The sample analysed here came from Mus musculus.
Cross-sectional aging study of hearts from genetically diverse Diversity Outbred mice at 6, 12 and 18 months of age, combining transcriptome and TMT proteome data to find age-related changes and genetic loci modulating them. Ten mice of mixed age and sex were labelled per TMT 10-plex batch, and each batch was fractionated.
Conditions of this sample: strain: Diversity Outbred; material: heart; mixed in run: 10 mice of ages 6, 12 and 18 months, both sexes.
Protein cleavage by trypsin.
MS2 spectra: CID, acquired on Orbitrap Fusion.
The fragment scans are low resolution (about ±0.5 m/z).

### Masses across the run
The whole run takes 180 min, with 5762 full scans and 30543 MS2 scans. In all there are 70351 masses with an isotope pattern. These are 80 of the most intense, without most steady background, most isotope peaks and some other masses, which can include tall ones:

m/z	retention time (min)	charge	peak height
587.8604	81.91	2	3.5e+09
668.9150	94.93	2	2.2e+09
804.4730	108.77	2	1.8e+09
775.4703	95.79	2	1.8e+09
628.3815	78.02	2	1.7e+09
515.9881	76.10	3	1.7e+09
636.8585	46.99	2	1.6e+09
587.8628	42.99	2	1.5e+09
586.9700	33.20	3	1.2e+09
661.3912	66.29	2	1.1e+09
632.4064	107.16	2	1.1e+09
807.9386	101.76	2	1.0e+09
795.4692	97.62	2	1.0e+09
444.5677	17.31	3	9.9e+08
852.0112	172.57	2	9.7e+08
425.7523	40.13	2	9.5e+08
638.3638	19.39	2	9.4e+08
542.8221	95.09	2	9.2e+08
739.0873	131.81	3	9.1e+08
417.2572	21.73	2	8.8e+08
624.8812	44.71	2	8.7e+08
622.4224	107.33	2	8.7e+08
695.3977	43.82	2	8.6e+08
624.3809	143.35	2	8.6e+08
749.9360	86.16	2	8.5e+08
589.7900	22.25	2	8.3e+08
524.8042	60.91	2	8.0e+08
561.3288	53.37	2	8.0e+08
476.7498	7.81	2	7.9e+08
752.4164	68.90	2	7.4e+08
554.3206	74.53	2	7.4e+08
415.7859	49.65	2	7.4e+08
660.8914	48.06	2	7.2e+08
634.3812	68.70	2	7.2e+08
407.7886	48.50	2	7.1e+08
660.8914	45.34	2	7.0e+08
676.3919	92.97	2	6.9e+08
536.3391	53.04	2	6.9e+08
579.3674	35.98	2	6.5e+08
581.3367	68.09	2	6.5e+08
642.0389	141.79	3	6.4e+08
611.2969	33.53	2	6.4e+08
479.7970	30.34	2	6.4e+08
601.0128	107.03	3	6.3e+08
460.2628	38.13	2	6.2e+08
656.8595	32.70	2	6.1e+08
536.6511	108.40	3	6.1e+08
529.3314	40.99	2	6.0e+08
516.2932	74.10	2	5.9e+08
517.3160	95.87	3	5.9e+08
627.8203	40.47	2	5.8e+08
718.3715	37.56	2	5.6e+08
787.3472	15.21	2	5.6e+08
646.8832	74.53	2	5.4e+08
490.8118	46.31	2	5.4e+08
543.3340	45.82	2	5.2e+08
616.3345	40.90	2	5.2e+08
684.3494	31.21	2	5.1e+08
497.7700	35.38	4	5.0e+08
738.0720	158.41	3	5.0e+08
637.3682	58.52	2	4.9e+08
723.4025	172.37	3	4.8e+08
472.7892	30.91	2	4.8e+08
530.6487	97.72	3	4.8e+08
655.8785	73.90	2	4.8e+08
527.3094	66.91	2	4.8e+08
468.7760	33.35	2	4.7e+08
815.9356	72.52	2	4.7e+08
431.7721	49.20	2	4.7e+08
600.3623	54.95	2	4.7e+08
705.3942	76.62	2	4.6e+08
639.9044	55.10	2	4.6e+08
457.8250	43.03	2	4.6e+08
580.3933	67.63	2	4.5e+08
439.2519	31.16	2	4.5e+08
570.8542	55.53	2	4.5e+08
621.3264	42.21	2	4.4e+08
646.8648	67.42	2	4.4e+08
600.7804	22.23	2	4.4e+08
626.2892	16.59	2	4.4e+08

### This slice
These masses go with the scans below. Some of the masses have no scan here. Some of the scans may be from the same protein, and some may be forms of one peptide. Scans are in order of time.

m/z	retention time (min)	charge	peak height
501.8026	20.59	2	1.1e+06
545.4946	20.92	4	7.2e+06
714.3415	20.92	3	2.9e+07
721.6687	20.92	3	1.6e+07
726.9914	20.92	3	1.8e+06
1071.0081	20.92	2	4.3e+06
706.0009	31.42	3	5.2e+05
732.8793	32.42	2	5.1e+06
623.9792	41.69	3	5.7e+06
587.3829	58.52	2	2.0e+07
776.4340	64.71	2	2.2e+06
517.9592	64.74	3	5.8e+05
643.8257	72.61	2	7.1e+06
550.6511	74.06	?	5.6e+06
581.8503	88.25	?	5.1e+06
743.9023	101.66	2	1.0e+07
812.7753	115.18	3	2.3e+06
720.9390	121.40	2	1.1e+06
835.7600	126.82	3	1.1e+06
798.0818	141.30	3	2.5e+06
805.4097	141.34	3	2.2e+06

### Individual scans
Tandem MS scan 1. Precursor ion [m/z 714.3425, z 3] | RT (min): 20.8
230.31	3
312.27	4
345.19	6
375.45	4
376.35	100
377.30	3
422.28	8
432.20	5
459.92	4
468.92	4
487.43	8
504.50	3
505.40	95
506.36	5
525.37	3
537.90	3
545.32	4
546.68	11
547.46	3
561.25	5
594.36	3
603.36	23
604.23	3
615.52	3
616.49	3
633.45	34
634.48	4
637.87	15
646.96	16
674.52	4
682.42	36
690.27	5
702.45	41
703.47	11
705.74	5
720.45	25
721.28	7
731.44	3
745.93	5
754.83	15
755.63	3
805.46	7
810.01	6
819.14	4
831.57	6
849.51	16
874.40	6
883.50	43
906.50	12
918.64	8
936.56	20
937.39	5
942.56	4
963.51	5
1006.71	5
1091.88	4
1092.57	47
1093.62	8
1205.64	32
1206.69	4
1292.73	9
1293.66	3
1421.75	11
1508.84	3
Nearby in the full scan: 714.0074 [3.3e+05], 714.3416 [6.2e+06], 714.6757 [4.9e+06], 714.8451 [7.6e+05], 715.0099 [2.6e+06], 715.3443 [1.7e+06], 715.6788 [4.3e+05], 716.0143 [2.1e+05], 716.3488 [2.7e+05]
Fragment ions: y1 376.35, y1 isotope 377.30, y6++ 468.92, y2-H2O 487.43, y2 505.40, y2 isotope 506.36, y7++ 525.37, b8-H2O++ 537.90, b8++ 546.68, b3 561.25, b9-H2O++ 594.36, b9++ 603.36, y3-H2O 615.52, y3-NH3 616.49, y3 633.45, y3 isotope 634.48, b10-H2O++ 637.87, b10++ 646.96, b4 690.27, b11-H2O++ or y4-H2O 702.45, y4 720.45, y4 isotope 721.28, b12-H2O++ 745.93, b12++ 754.83, b5 805.46, b13-H2O++ 810.01, b13++ 819.14, y5-H2O 831.57, y5 849.51, b14-H2O++ 874.40, b14++ 883.50, b6 906.50, y6-H2O 918.64, y6 936.56, y6 isotope 937.39, b7 963.51, b8 1092.57, b8 isotope 1093.62, b9 1205.64, b9 isotope 1206.69, b10 1292.73, b10 isotope 1293.66, b11 1421.75, b12 1508.84
Top hit: (tmt)-EDSEDTGELSESQEK(tmt)
ID confidence: 0.99
Protein: SH3 domain-binding glutamic acid-rich protein (Sh3bgr, Q9WUZ7)

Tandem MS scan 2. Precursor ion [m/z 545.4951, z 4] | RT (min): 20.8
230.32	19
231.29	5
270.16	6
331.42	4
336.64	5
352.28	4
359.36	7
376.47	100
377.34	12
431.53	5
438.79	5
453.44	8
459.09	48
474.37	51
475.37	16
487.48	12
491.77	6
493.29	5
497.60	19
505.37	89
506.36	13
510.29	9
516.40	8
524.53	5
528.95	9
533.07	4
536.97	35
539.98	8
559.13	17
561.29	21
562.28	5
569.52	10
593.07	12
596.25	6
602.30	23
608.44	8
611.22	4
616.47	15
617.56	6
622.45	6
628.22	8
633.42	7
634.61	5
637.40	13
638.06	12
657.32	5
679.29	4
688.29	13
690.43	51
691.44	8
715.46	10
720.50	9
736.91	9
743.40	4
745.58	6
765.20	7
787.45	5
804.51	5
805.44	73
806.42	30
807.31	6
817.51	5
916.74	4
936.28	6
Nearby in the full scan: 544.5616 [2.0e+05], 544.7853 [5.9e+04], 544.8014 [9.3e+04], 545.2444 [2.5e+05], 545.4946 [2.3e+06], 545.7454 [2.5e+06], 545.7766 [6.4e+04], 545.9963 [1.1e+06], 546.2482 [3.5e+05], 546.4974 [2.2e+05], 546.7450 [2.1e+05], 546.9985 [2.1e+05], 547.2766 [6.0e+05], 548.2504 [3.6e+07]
Relative to scan 1, this peptide measures about 37.95 Da heavier. The peaks in common include that scan's b3, b4, b5, y1, y2, y3 and y4.
Fragment ions: y1 376.47, y1 isotope 377.34, b2 474.37, b2 isotope 475.37, y2 505.37, y2 isotope 506.36, b3 561.29, b3 isotope 562.28, y3-NH3 616.47, y3-NH3 isotope 617.56, y3 633.42, y9++ 637.40, y10++ 688.29, b4 690.43, b4 isotope 691.44, y4 720.50, y11++ 745.58, b5-H2O 787.45, b5 805.44, b5 isotope 806.42
Top hit: (tmt)-EDSEDTGELSESQEK(tmt) and a calcium ion in place of two protons (+37.947 Da), position not fixed by the fragments
ID confidence: 0.90
Protein: SH3 domain-binding glutamic acid-rich protein (Sh3bgr, Q9WUZ7)

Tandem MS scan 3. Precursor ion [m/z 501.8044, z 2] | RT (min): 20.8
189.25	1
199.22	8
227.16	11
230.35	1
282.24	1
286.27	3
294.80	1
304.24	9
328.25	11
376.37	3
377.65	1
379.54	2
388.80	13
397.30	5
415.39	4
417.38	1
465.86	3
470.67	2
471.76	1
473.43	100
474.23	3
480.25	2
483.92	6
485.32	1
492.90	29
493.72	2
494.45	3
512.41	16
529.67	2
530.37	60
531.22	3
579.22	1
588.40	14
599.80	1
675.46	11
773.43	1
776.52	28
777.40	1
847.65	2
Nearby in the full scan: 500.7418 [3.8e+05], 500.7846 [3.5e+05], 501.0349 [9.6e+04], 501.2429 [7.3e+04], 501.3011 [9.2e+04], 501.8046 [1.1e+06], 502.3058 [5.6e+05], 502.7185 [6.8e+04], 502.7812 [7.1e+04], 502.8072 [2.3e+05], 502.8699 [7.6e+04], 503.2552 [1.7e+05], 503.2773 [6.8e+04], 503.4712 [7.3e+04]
Fragment ions: a2 199.22, b2 227.16, b3 328.25, y1 376.37, y5++ 388.80, b4-H2O 397.30, b4 415.39, y2 473.43, prec-H2O++ 492.90, b5-H2O 512.41, b5 530.37, b5 isotope 531.22, y3 588.40, y4 675.46, y5 776.52, y5 isotope 777.40
Top hit: LLTSDPK(tmt)
ID confidence: 0.98
Protein: Succinate--CoA ligase [GDP-forming] subunit beta, mitochondrial (Suclg2, Q9Z2I8)

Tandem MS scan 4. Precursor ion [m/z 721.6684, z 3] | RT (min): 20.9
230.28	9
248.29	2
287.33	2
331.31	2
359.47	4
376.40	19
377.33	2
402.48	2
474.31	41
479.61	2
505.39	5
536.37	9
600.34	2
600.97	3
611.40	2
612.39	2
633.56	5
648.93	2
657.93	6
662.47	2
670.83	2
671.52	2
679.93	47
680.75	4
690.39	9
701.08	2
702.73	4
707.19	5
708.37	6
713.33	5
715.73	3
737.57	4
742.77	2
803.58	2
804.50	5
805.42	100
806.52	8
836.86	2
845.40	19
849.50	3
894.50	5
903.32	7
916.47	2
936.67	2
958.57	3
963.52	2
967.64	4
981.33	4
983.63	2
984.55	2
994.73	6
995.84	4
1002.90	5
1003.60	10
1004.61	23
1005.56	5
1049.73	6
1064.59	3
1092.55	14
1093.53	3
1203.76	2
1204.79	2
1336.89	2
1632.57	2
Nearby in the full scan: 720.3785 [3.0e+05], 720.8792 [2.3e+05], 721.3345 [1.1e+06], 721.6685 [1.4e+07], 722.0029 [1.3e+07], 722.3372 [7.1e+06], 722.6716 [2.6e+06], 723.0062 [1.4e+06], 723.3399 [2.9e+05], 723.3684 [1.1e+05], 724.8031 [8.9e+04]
Fragment ions: none made
Top hit: no reliable match

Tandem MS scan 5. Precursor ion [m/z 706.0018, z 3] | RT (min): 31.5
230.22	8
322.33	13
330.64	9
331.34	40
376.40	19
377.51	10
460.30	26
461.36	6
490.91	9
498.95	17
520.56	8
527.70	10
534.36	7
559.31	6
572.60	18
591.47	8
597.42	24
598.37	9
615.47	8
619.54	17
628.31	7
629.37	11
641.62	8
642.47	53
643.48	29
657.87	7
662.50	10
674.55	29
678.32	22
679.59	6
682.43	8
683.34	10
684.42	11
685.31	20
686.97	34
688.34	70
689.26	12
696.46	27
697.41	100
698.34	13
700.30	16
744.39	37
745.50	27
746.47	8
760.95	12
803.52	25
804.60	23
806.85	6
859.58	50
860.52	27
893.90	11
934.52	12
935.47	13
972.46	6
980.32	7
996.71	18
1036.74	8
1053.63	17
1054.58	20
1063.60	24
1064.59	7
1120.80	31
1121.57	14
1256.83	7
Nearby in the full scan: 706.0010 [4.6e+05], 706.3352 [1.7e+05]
Fragment ions: y3 331.34, y4 460.30, y4 isotope 461.36, y8++ 498.95, y9++ 527.70, b3 572.60, y5 597.42, y5 isotope 598.37, b9++ 629.37, b10++ 686.97, prec-H2O+++ 700.30, y6 744.39, b5 803.52, y7 859.58, y7 isotope 860.52, b13++ 893.90, b6 934.52, y8 996.71, y9 1053.63, b7 1063.60, b7 isotope 1064.59, b8 1120.80
Top hit: (tmt)-ITQAC(cam)MEGHDFHEGVR
ID confidence: 0.99
Protein: 3-hydroxyisobutyryl-CoA hydrolase, mitochondrial (Hibch, Q8QZS1)

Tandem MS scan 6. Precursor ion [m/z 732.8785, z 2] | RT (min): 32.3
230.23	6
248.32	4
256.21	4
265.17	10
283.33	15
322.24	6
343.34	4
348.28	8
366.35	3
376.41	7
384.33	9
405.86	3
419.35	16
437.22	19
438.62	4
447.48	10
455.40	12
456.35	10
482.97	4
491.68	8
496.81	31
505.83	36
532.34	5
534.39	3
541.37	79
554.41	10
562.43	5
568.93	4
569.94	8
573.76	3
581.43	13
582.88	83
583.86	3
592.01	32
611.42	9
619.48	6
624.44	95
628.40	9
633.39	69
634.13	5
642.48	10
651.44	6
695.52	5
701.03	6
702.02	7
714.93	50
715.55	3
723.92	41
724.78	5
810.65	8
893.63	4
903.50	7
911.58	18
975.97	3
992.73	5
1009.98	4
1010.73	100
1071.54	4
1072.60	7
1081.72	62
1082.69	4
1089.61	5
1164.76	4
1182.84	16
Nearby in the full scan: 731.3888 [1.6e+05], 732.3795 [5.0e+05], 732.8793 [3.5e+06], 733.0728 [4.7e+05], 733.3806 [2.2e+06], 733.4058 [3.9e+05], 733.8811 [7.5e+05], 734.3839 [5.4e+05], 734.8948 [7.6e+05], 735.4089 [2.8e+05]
Fragment ions: y2-H2O 265.17, y2 283.33, b1 343.34, y3-H2O 366.35, y3 384.33, b6-H2O++ 447.48, y4 455.40, b7++ 505.83, b8++ 541.37, y5 554.41, b3 581.43, b9++ 592.01, b10++ 642.48, b4 695.52, prec-H2O++ 723.92, b5 810.65, b6-H2O 893.63, b6 911.58, b7-H2O 992.73, b7 1010.73, b8 1081.72, b8 isotope 1082.69, b9-H2O 1164.76, b9 1182.84
Top hit: (tmt)-LTHNDTVATTY
ID confidence: 0.99
Protein: Dysferlin (Dysf, Q9ESD7)

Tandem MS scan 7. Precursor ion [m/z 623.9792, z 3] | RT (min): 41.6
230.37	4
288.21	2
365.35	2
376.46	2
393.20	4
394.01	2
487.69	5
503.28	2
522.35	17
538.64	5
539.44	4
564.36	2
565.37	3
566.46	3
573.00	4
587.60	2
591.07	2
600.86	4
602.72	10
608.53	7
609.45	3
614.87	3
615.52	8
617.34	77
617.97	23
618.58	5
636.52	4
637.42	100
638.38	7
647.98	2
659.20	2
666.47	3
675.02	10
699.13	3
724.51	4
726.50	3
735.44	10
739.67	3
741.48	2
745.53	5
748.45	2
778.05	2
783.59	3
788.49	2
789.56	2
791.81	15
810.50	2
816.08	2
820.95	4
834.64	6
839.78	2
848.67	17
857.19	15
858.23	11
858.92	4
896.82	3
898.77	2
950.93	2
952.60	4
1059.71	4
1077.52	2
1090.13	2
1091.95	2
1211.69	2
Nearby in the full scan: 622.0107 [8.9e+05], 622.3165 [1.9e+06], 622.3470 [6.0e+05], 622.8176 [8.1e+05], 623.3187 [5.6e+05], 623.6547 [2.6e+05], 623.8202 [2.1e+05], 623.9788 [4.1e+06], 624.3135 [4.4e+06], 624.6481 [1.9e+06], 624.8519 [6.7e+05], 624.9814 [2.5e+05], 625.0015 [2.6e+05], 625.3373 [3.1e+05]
Fragment ions: none made
Top hit: unknown

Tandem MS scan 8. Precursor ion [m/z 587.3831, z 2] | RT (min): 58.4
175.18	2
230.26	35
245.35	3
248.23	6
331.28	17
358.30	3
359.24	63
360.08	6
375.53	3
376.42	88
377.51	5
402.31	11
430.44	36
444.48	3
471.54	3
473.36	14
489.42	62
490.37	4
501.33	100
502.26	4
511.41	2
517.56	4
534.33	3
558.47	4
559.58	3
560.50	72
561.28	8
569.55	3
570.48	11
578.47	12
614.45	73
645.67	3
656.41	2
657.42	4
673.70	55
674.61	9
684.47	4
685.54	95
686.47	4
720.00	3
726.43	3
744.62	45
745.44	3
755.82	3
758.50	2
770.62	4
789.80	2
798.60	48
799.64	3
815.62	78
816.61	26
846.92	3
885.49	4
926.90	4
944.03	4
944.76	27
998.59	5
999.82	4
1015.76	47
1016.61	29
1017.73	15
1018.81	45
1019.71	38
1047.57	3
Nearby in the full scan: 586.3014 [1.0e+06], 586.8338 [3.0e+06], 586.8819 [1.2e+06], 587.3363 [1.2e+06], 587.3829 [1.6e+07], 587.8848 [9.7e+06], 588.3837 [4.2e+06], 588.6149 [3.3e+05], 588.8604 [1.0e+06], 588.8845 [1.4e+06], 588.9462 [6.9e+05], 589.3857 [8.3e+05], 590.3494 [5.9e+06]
Fragment ions: a1 331.28, y1-H2O 358.30, b1 359.24, b1 isotope 360.08, y1 376.42, y1 isotope 377.51, a2 402.31, b2 430.44, y2-H2O 471.54, a3 473.36, y2 489.42, y2 isotope 490.37, b3 501.33, b3 isotope 502.26, y3 560.50, prec-H2O++ 578.47, b4 614.45, y4 673.70, y4 isotope 674.61, b5 685.54, b5 isotope 686.47, y5 744.62, y5 isotope 745.44, a6 770.62, b6 798.60, b6 isotope 799.64, y6 815.62, y6 isotope 816.61
Top hit: (tmt)-EAALALK(tmt)
ID confidence: 0.99
Protein: Dysferlin (Dysf, Q9ESD7)

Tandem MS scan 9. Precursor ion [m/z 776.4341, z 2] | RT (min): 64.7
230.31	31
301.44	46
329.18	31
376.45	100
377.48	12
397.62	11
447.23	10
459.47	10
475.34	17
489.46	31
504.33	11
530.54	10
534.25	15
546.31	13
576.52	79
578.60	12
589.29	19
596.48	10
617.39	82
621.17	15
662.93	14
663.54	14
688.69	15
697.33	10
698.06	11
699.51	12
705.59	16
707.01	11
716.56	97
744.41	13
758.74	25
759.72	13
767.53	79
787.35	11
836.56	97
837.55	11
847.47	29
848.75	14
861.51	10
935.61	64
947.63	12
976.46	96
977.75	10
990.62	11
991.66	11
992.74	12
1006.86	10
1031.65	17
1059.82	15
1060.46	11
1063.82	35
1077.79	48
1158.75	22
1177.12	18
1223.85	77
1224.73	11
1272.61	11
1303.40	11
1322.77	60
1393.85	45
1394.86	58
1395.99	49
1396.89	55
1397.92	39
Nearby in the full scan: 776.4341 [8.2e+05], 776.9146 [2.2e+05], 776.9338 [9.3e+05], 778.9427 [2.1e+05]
Fragment ions: a1 301.44, b1 329.18, y1 376.45, y1 isotope 377.48, y2 475.34, b2 489.46, b3 546.31, y3 576.52, b4 617.39, y4 705.59, b5 716.56, prec-H2O++ 767.53, y5 836.56, y5 isotope 837.55, b6 847.47, y6 935.61, b7 976.46, y7 1006.86, y8 1063.82, b8 1077.79, b9-H2O 1158.75, y9 1223.85, y9 isotope 1224.73
Top hit: (tmt)-VC(cam)GAVMETVK(tmt)
ID confidence: 0.99
Protein: 5-aminolevulinate synthase, non-specific, mitochondrial (Alas1, Q8VC19)

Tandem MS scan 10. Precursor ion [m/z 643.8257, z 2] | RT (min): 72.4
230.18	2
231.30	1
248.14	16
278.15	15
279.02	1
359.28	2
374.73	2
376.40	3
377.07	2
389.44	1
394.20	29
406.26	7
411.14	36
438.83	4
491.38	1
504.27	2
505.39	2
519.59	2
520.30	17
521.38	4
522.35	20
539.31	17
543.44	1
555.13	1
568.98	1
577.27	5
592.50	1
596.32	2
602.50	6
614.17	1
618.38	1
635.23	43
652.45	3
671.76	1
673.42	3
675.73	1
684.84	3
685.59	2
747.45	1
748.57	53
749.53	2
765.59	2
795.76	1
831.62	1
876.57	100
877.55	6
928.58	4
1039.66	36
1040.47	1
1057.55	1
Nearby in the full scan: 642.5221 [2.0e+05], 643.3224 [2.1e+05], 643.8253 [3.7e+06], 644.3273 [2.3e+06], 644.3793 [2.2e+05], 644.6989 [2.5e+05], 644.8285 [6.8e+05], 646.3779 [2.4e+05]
Fragment ions: y2-H2O 230.18, y2 248.14, b1 359.28, y3-NH3 394.20, y3 411.14, b2 522.35, y4 539.31, prec-H2O++ 635.23, y5 652.45, b4 748.57, b4 isotope 749.53, y6 765.59, b5 876.57, b5 isotope 877.55, y7 928.58, b6 1039.66, b6 isotope 1040.47
Top hit: (tmt)-EYLLQYND
ID confidence: 0.99
Protein: NADH dehydrogenase [ubiquinone] 1 beta subcomplex subunit 4 (Ndufb4, Q9CQC7)

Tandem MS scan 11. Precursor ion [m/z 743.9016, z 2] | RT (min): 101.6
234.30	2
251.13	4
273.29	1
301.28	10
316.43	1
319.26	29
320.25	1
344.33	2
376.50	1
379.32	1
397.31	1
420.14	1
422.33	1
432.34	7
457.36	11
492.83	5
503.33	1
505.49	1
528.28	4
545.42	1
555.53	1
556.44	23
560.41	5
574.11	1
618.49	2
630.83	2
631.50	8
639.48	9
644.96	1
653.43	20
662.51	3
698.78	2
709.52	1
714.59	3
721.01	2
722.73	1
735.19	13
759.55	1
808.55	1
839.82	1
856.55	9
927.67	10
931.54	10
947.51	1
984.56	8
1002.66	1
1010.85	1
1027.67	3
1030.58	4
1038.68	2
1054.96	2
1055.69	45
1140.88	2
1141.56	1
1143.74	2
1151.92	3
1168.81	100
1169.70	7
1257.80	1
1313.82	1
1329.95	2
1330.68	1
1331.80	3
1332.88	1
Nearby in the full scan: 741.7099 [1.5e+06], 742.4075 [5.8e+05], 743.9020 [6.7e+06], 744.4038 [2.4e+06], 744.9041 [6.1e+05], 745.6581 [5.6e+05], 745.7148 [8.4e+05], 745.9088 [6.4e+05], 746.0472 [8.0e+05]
Fragment ions: y2-H2O 301.28, y2 319.26, b1 344.33, y3 432.34, b2 457.36, y4 503.33, b3 556.44, y5 560.41, y6 631.50, b10++ 653.43, a4 714.59, prec-H2O++ 735.19, b5 856.55, b6 927.67, y8 931.54, b7 984.56, a8 1027.67, y9 1030.58, b8-NH3 1038.68, b8 1055.69, a9 1140.88, b9 1168.81, b9 isotope 1169.70
Top hit: (tmt)-NLVWNAGALHY
ID confidence: 0.99
Protein: Collagen alpha-1(VI) chain (Col6a1, Q04857)

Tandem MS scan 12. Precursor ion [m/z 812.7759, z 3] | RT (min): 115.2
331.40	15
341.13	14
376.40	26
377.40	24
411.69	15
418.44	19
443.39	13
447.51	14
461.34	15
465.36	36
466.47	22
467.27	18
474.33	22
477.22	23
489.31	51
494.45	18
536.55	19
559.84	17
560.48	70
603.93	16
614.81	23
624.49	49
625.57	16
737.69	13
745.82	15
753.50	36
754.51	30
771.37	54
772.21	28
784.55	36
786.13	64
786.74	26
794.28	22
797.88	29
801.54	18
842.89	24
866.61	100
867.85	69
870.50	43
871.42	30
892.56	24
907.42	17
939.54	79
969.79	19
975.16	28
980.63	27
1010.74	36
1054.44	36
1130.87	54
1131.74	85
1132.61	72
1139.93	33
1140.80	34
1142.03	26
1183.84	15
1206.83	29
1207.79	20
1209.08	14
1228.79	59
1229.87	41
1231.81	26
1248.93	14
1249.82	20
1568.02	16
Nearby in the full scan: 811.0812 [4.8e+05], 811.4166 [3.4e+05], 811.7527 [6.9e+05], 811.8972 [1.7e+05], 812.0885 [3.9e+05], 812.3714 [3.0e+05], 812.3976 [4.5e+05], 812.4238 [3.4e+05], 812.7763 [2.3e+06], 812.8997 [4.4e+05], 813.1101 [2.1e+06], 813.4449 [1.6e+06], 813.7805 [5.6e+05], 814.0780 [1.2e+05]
Fragment ions: b1 331.40, y1 376.40, b2 418.44, a3 461.34, y2 477.22, b3 489.31, b4 560.48, y3 624.49, y3 isotope 625.57, y4 753.50, b7 771.37, b7 isotope 772.21, b14++ 786.13, b15++ 842.89, y5 866.61, b8 870.50, b8 isotope 871.42, b16++ 907.42, b17++ 980.63, y7 1131.74, y7 isotope 1132.61, y8 1228.79, y8 isotope 1229.87
Top hit: (tmt)-TSAAPGGVPLQPQDLEFTK(tmt) and a sodium ion in place of a proton (+21.982 Da), position not fixed by the fragments
ID confidence: 0.90
Protein: Cytochrome b-c1 complex subunit 2, mitochondrial (Uqcrc2, Q9DB77)

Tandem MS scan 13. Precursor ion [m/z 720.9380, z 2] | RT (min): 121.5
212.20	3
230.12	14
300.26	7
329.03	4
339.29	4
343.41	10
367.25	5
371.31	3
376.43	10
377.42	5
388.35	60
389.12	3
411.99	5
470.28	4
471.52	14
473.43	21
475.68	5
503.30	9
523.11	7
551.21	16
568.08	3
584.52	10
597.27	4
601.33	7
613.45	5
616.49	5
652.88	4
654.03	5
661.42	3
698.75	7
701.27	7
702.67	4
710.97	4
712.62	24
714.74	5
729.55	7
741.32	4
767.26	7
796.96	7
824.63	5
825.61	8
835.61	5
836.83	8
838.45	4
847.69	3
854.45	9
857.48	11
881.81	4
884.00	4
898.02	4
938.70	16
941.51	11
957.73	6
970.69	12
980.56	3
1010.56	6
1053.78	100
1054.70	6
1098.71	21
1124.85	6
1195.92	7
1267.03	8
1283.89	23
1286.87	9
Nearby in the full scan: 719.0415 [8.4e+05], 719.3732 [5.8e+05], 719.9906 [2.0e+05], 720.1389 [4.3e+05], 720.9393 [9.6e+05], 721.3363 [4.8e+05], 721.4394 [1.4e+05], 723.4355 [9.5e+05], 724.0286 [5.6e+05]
Fragment ions: b1 343.41, y4-NH3 371.31, y4 388.35, b2 471.52, y5 503.30, b3 584.52, y6 616.49, y7 729.55, b5 825.61, y8 857.48, b6 938.70, y9 970.69, b7 1053.78, b7 isotope 1054.70, y10 1098.71, b8 1124.85, b9 1195.92
Top hit: (tmt)-LQLQLLDAAAR
ID confidence: 0.99
Protein: Thymidylate kinase (Dtymk, P97930)

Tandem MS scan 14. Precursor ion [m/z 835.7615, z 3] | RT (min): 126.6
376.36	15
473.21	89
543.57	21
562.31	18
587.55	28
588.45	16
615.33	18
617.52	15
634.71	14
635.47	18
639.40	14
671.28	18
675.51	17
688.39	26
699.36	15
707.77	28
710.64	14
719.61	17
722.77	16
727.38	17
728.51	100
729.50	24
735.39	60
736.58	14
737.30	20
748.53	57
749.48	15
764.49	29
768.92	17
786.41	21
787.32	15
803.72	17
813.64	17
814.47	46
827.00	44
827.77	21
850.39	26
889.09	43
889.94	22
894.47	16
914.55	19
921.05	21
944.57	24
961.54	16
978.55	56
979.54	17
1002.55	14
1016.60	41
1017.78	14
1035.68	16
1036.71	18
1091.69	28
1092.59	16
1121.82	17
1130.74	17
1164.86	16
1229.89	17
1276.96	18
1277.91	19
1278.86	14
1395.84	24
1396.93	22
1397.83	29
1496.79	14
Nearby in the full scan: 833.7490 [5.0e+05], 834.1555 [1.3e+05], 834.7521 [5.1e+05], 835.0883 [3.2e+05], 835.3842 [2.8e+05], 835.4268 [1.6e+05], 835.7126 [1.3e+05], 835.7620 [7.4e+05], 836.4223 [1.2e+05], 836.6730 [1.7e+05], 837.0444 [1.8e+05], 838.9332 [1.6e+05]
Fragment ions: none made
Top hit: no peptide assigned

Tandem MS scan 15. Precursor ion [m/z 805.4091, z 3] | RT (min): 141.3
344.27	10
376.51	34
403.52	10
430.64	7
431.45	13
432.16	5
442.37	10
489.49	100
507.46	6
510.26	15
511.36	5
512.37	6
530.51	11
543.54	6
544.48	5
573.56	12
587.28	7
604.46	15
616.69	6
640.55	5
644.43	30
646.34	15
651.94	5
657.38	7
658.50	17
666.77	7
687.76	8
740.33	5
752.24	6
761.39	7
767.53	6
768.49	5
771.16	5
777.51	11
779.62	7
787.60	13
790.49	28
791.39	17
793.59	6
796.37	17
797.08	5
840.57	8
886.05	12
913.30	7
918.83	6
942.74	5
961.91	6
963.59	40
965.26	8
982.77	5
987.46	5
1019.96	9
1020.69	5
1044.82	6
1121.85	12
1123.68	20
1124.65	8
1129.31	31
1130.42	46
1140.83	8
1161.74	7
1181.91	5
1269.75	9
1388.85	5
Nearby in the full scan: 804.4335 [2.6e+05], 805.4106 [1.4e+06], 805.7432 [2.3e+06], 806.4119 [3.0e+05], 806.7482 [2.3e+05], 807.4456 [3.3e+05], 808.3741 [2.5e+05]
Fragment ions: b1 344.27, y1 376.51, b2 431.45, y2 489.49, b3-H2O 512.37, b3 530.51, y7++ 573.56, y3 604.46, b4 644.43, y4 790.49, y4 isotope 791.39, b6 840.57, y12++ 886.05, b14++ 963.59, b15++ 1019.96, b8-NH3 1123.68, b8-NH3 isotope 1124.65, b8 1140.83, b9 1269.75, y9 1388.85
Top hit: (tmt)-NSVNPVWNEGFEWDLK(tmt) with a sodium ion in place of a proton (+21.982 Da) (unlocalised)
ID confidence: 0.90
Protein: Dysferlin (Dysf, Q9ESD7)

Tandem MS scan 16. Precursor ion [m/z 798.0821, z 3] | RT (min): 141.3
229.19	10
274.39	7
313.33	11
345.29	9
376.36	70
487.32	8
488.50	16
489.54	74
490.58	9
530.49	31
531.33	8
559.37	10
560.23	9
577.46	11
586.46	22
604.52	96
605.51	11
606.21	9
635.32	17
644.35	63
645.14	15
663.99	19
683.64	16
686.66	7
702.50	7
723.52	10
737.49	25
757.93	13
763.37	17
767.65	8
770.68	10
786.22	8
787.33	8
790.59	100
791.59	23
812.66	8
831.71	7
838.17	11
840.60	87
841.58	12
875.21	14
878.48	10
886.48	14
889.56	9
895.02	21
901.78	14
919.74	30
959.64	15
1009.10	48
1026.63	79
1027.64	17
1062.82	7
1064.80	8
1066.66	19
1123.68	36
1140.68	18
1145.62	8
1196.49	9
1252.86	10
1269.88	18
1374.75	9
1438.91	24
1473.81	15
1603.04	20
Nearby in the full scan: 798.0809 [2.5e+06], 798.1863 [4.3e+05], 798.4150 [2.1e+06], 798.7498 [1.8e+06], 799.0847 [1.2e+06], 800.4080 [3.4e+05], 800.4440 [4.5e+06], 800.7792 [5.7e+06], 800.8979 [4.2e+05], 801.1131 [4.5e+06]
Relative to scan 15, this peptide measures about 21.98 Da lighter. Recurring here: scan 15's b4, b6, b8, b9, y1, y2, y3 and y4. Shifted by that mass, divided by the ion's charge: scan 15's b15++ to 1009.10, y12++ to 875.21.
Fragment ions: y1 376.36, y2 489.54, y2 isotope 490.58, b3 530.49, b3 isotope 531.33, y3-H2O 586.46, y3 604.52, y3 isotope 605.51, b9++ 635.32, b4 644.35, b10++ 663.99, b5-H2O 723.52, b11++ 737.49, y4 790.59, y4 isotope 791.59, b6 840.60, b6 isotope 841.58, y12++ 875.21, b13++ 895.02, y5 919.74, b15++ 1009.10, b7 1026.63, b7 isotope 1027.64, y6 1066.66, y7 1123.68, b8 1140.68, y8 1252.86, b9 1269.88, b11 1473.81
Top hit: (tmt)-NSVNPVWNEGFEWDLK(tmt)
ID confidence: 0.99
Protein: Dysferlin (Dysf, Q9ESD7)

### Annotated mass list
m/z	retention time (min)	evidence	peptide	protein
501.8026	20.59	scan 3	LLTSDPK(tmt)	Suclg2
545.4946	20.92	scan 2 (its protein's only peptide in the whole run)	(tmt)-EDSEDTGELSESQEK(tmt), carrying a calcium ion in place of two protons (+37.947 Da) at an undetermined site	Sh3bgr (rests on one peptide)
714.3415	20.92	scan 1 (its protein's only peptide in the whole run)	(tmt)-EDSEDTGELSESQEK(tmt)	Sh3bgr (rests on one peptide)
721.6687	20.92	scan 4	no label	-
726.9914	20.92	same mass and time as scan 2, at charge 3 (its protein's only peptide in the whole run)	(tmt)-EDSEDTGELSESQEK(tmt) and a calcium ion in place of two protons (+37.947 Da), position not fixed by the fragments	Sh3bgr (rests on one peptide)
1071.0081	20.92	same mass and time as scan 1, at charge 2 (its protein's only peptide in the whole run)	(tmt)-EDSEDTGELSESQEK(tmt)	Sh3bgr (rests on one peptide)
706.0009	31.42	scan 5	(tmt)-ITQAC(cam)MEGHDFHEGVR	Hibch
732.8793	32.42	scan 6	(tmt)-LTHNDTVATTY	Dysf
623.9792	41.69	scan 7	no label	-
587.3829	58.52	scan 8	(tmt)-EAALALK(tmt)	Dysf
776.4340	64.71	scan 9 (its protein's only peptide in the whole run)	(tmt)-VC(cam)GAVMETVK(tmt)	Alas1 (rests on one peptide)
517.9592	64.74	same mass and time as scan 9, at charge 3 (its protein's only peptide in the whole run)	(tmt)-VC(cam)GAVMETVK(tmt)	Alas1 (rests on one peptide)
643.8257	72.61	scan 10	(tmt)-EYLLQYND	Ndufb4
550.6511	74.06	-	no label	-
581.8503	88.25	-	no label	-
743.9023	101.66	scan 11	(tmt)-NLVWNAGALHY	Col6a1
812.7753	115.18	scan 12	(tmt)-TSAAPGGVPLQPQDLEFTK(tmt) + a sodium ion in place of a proton (+21.982 Da) (site open)	Uqcrc2
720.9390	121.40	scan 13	(tmt)-LQLQLLDAAAR	Dtymk
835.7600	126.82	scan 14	no label	-
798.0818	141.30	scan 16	(tmt)-NSVNPVWNEGFEWDLK(tmt)	Dysf
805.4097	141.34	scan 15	(tmt)-NSVNPVWNEGFEWDLK(tmt) and a sodium ion in place of a proton (+21.982 Da), position not fixed by the fragments	Dysf

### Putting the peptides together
- Scans 6, 8, 15 and 16: 3 peptides of Dysferlin (Dysf, Q9ESD7). These scans cover residues 40-55, 471-481 and 763-769 of its 2090 residues.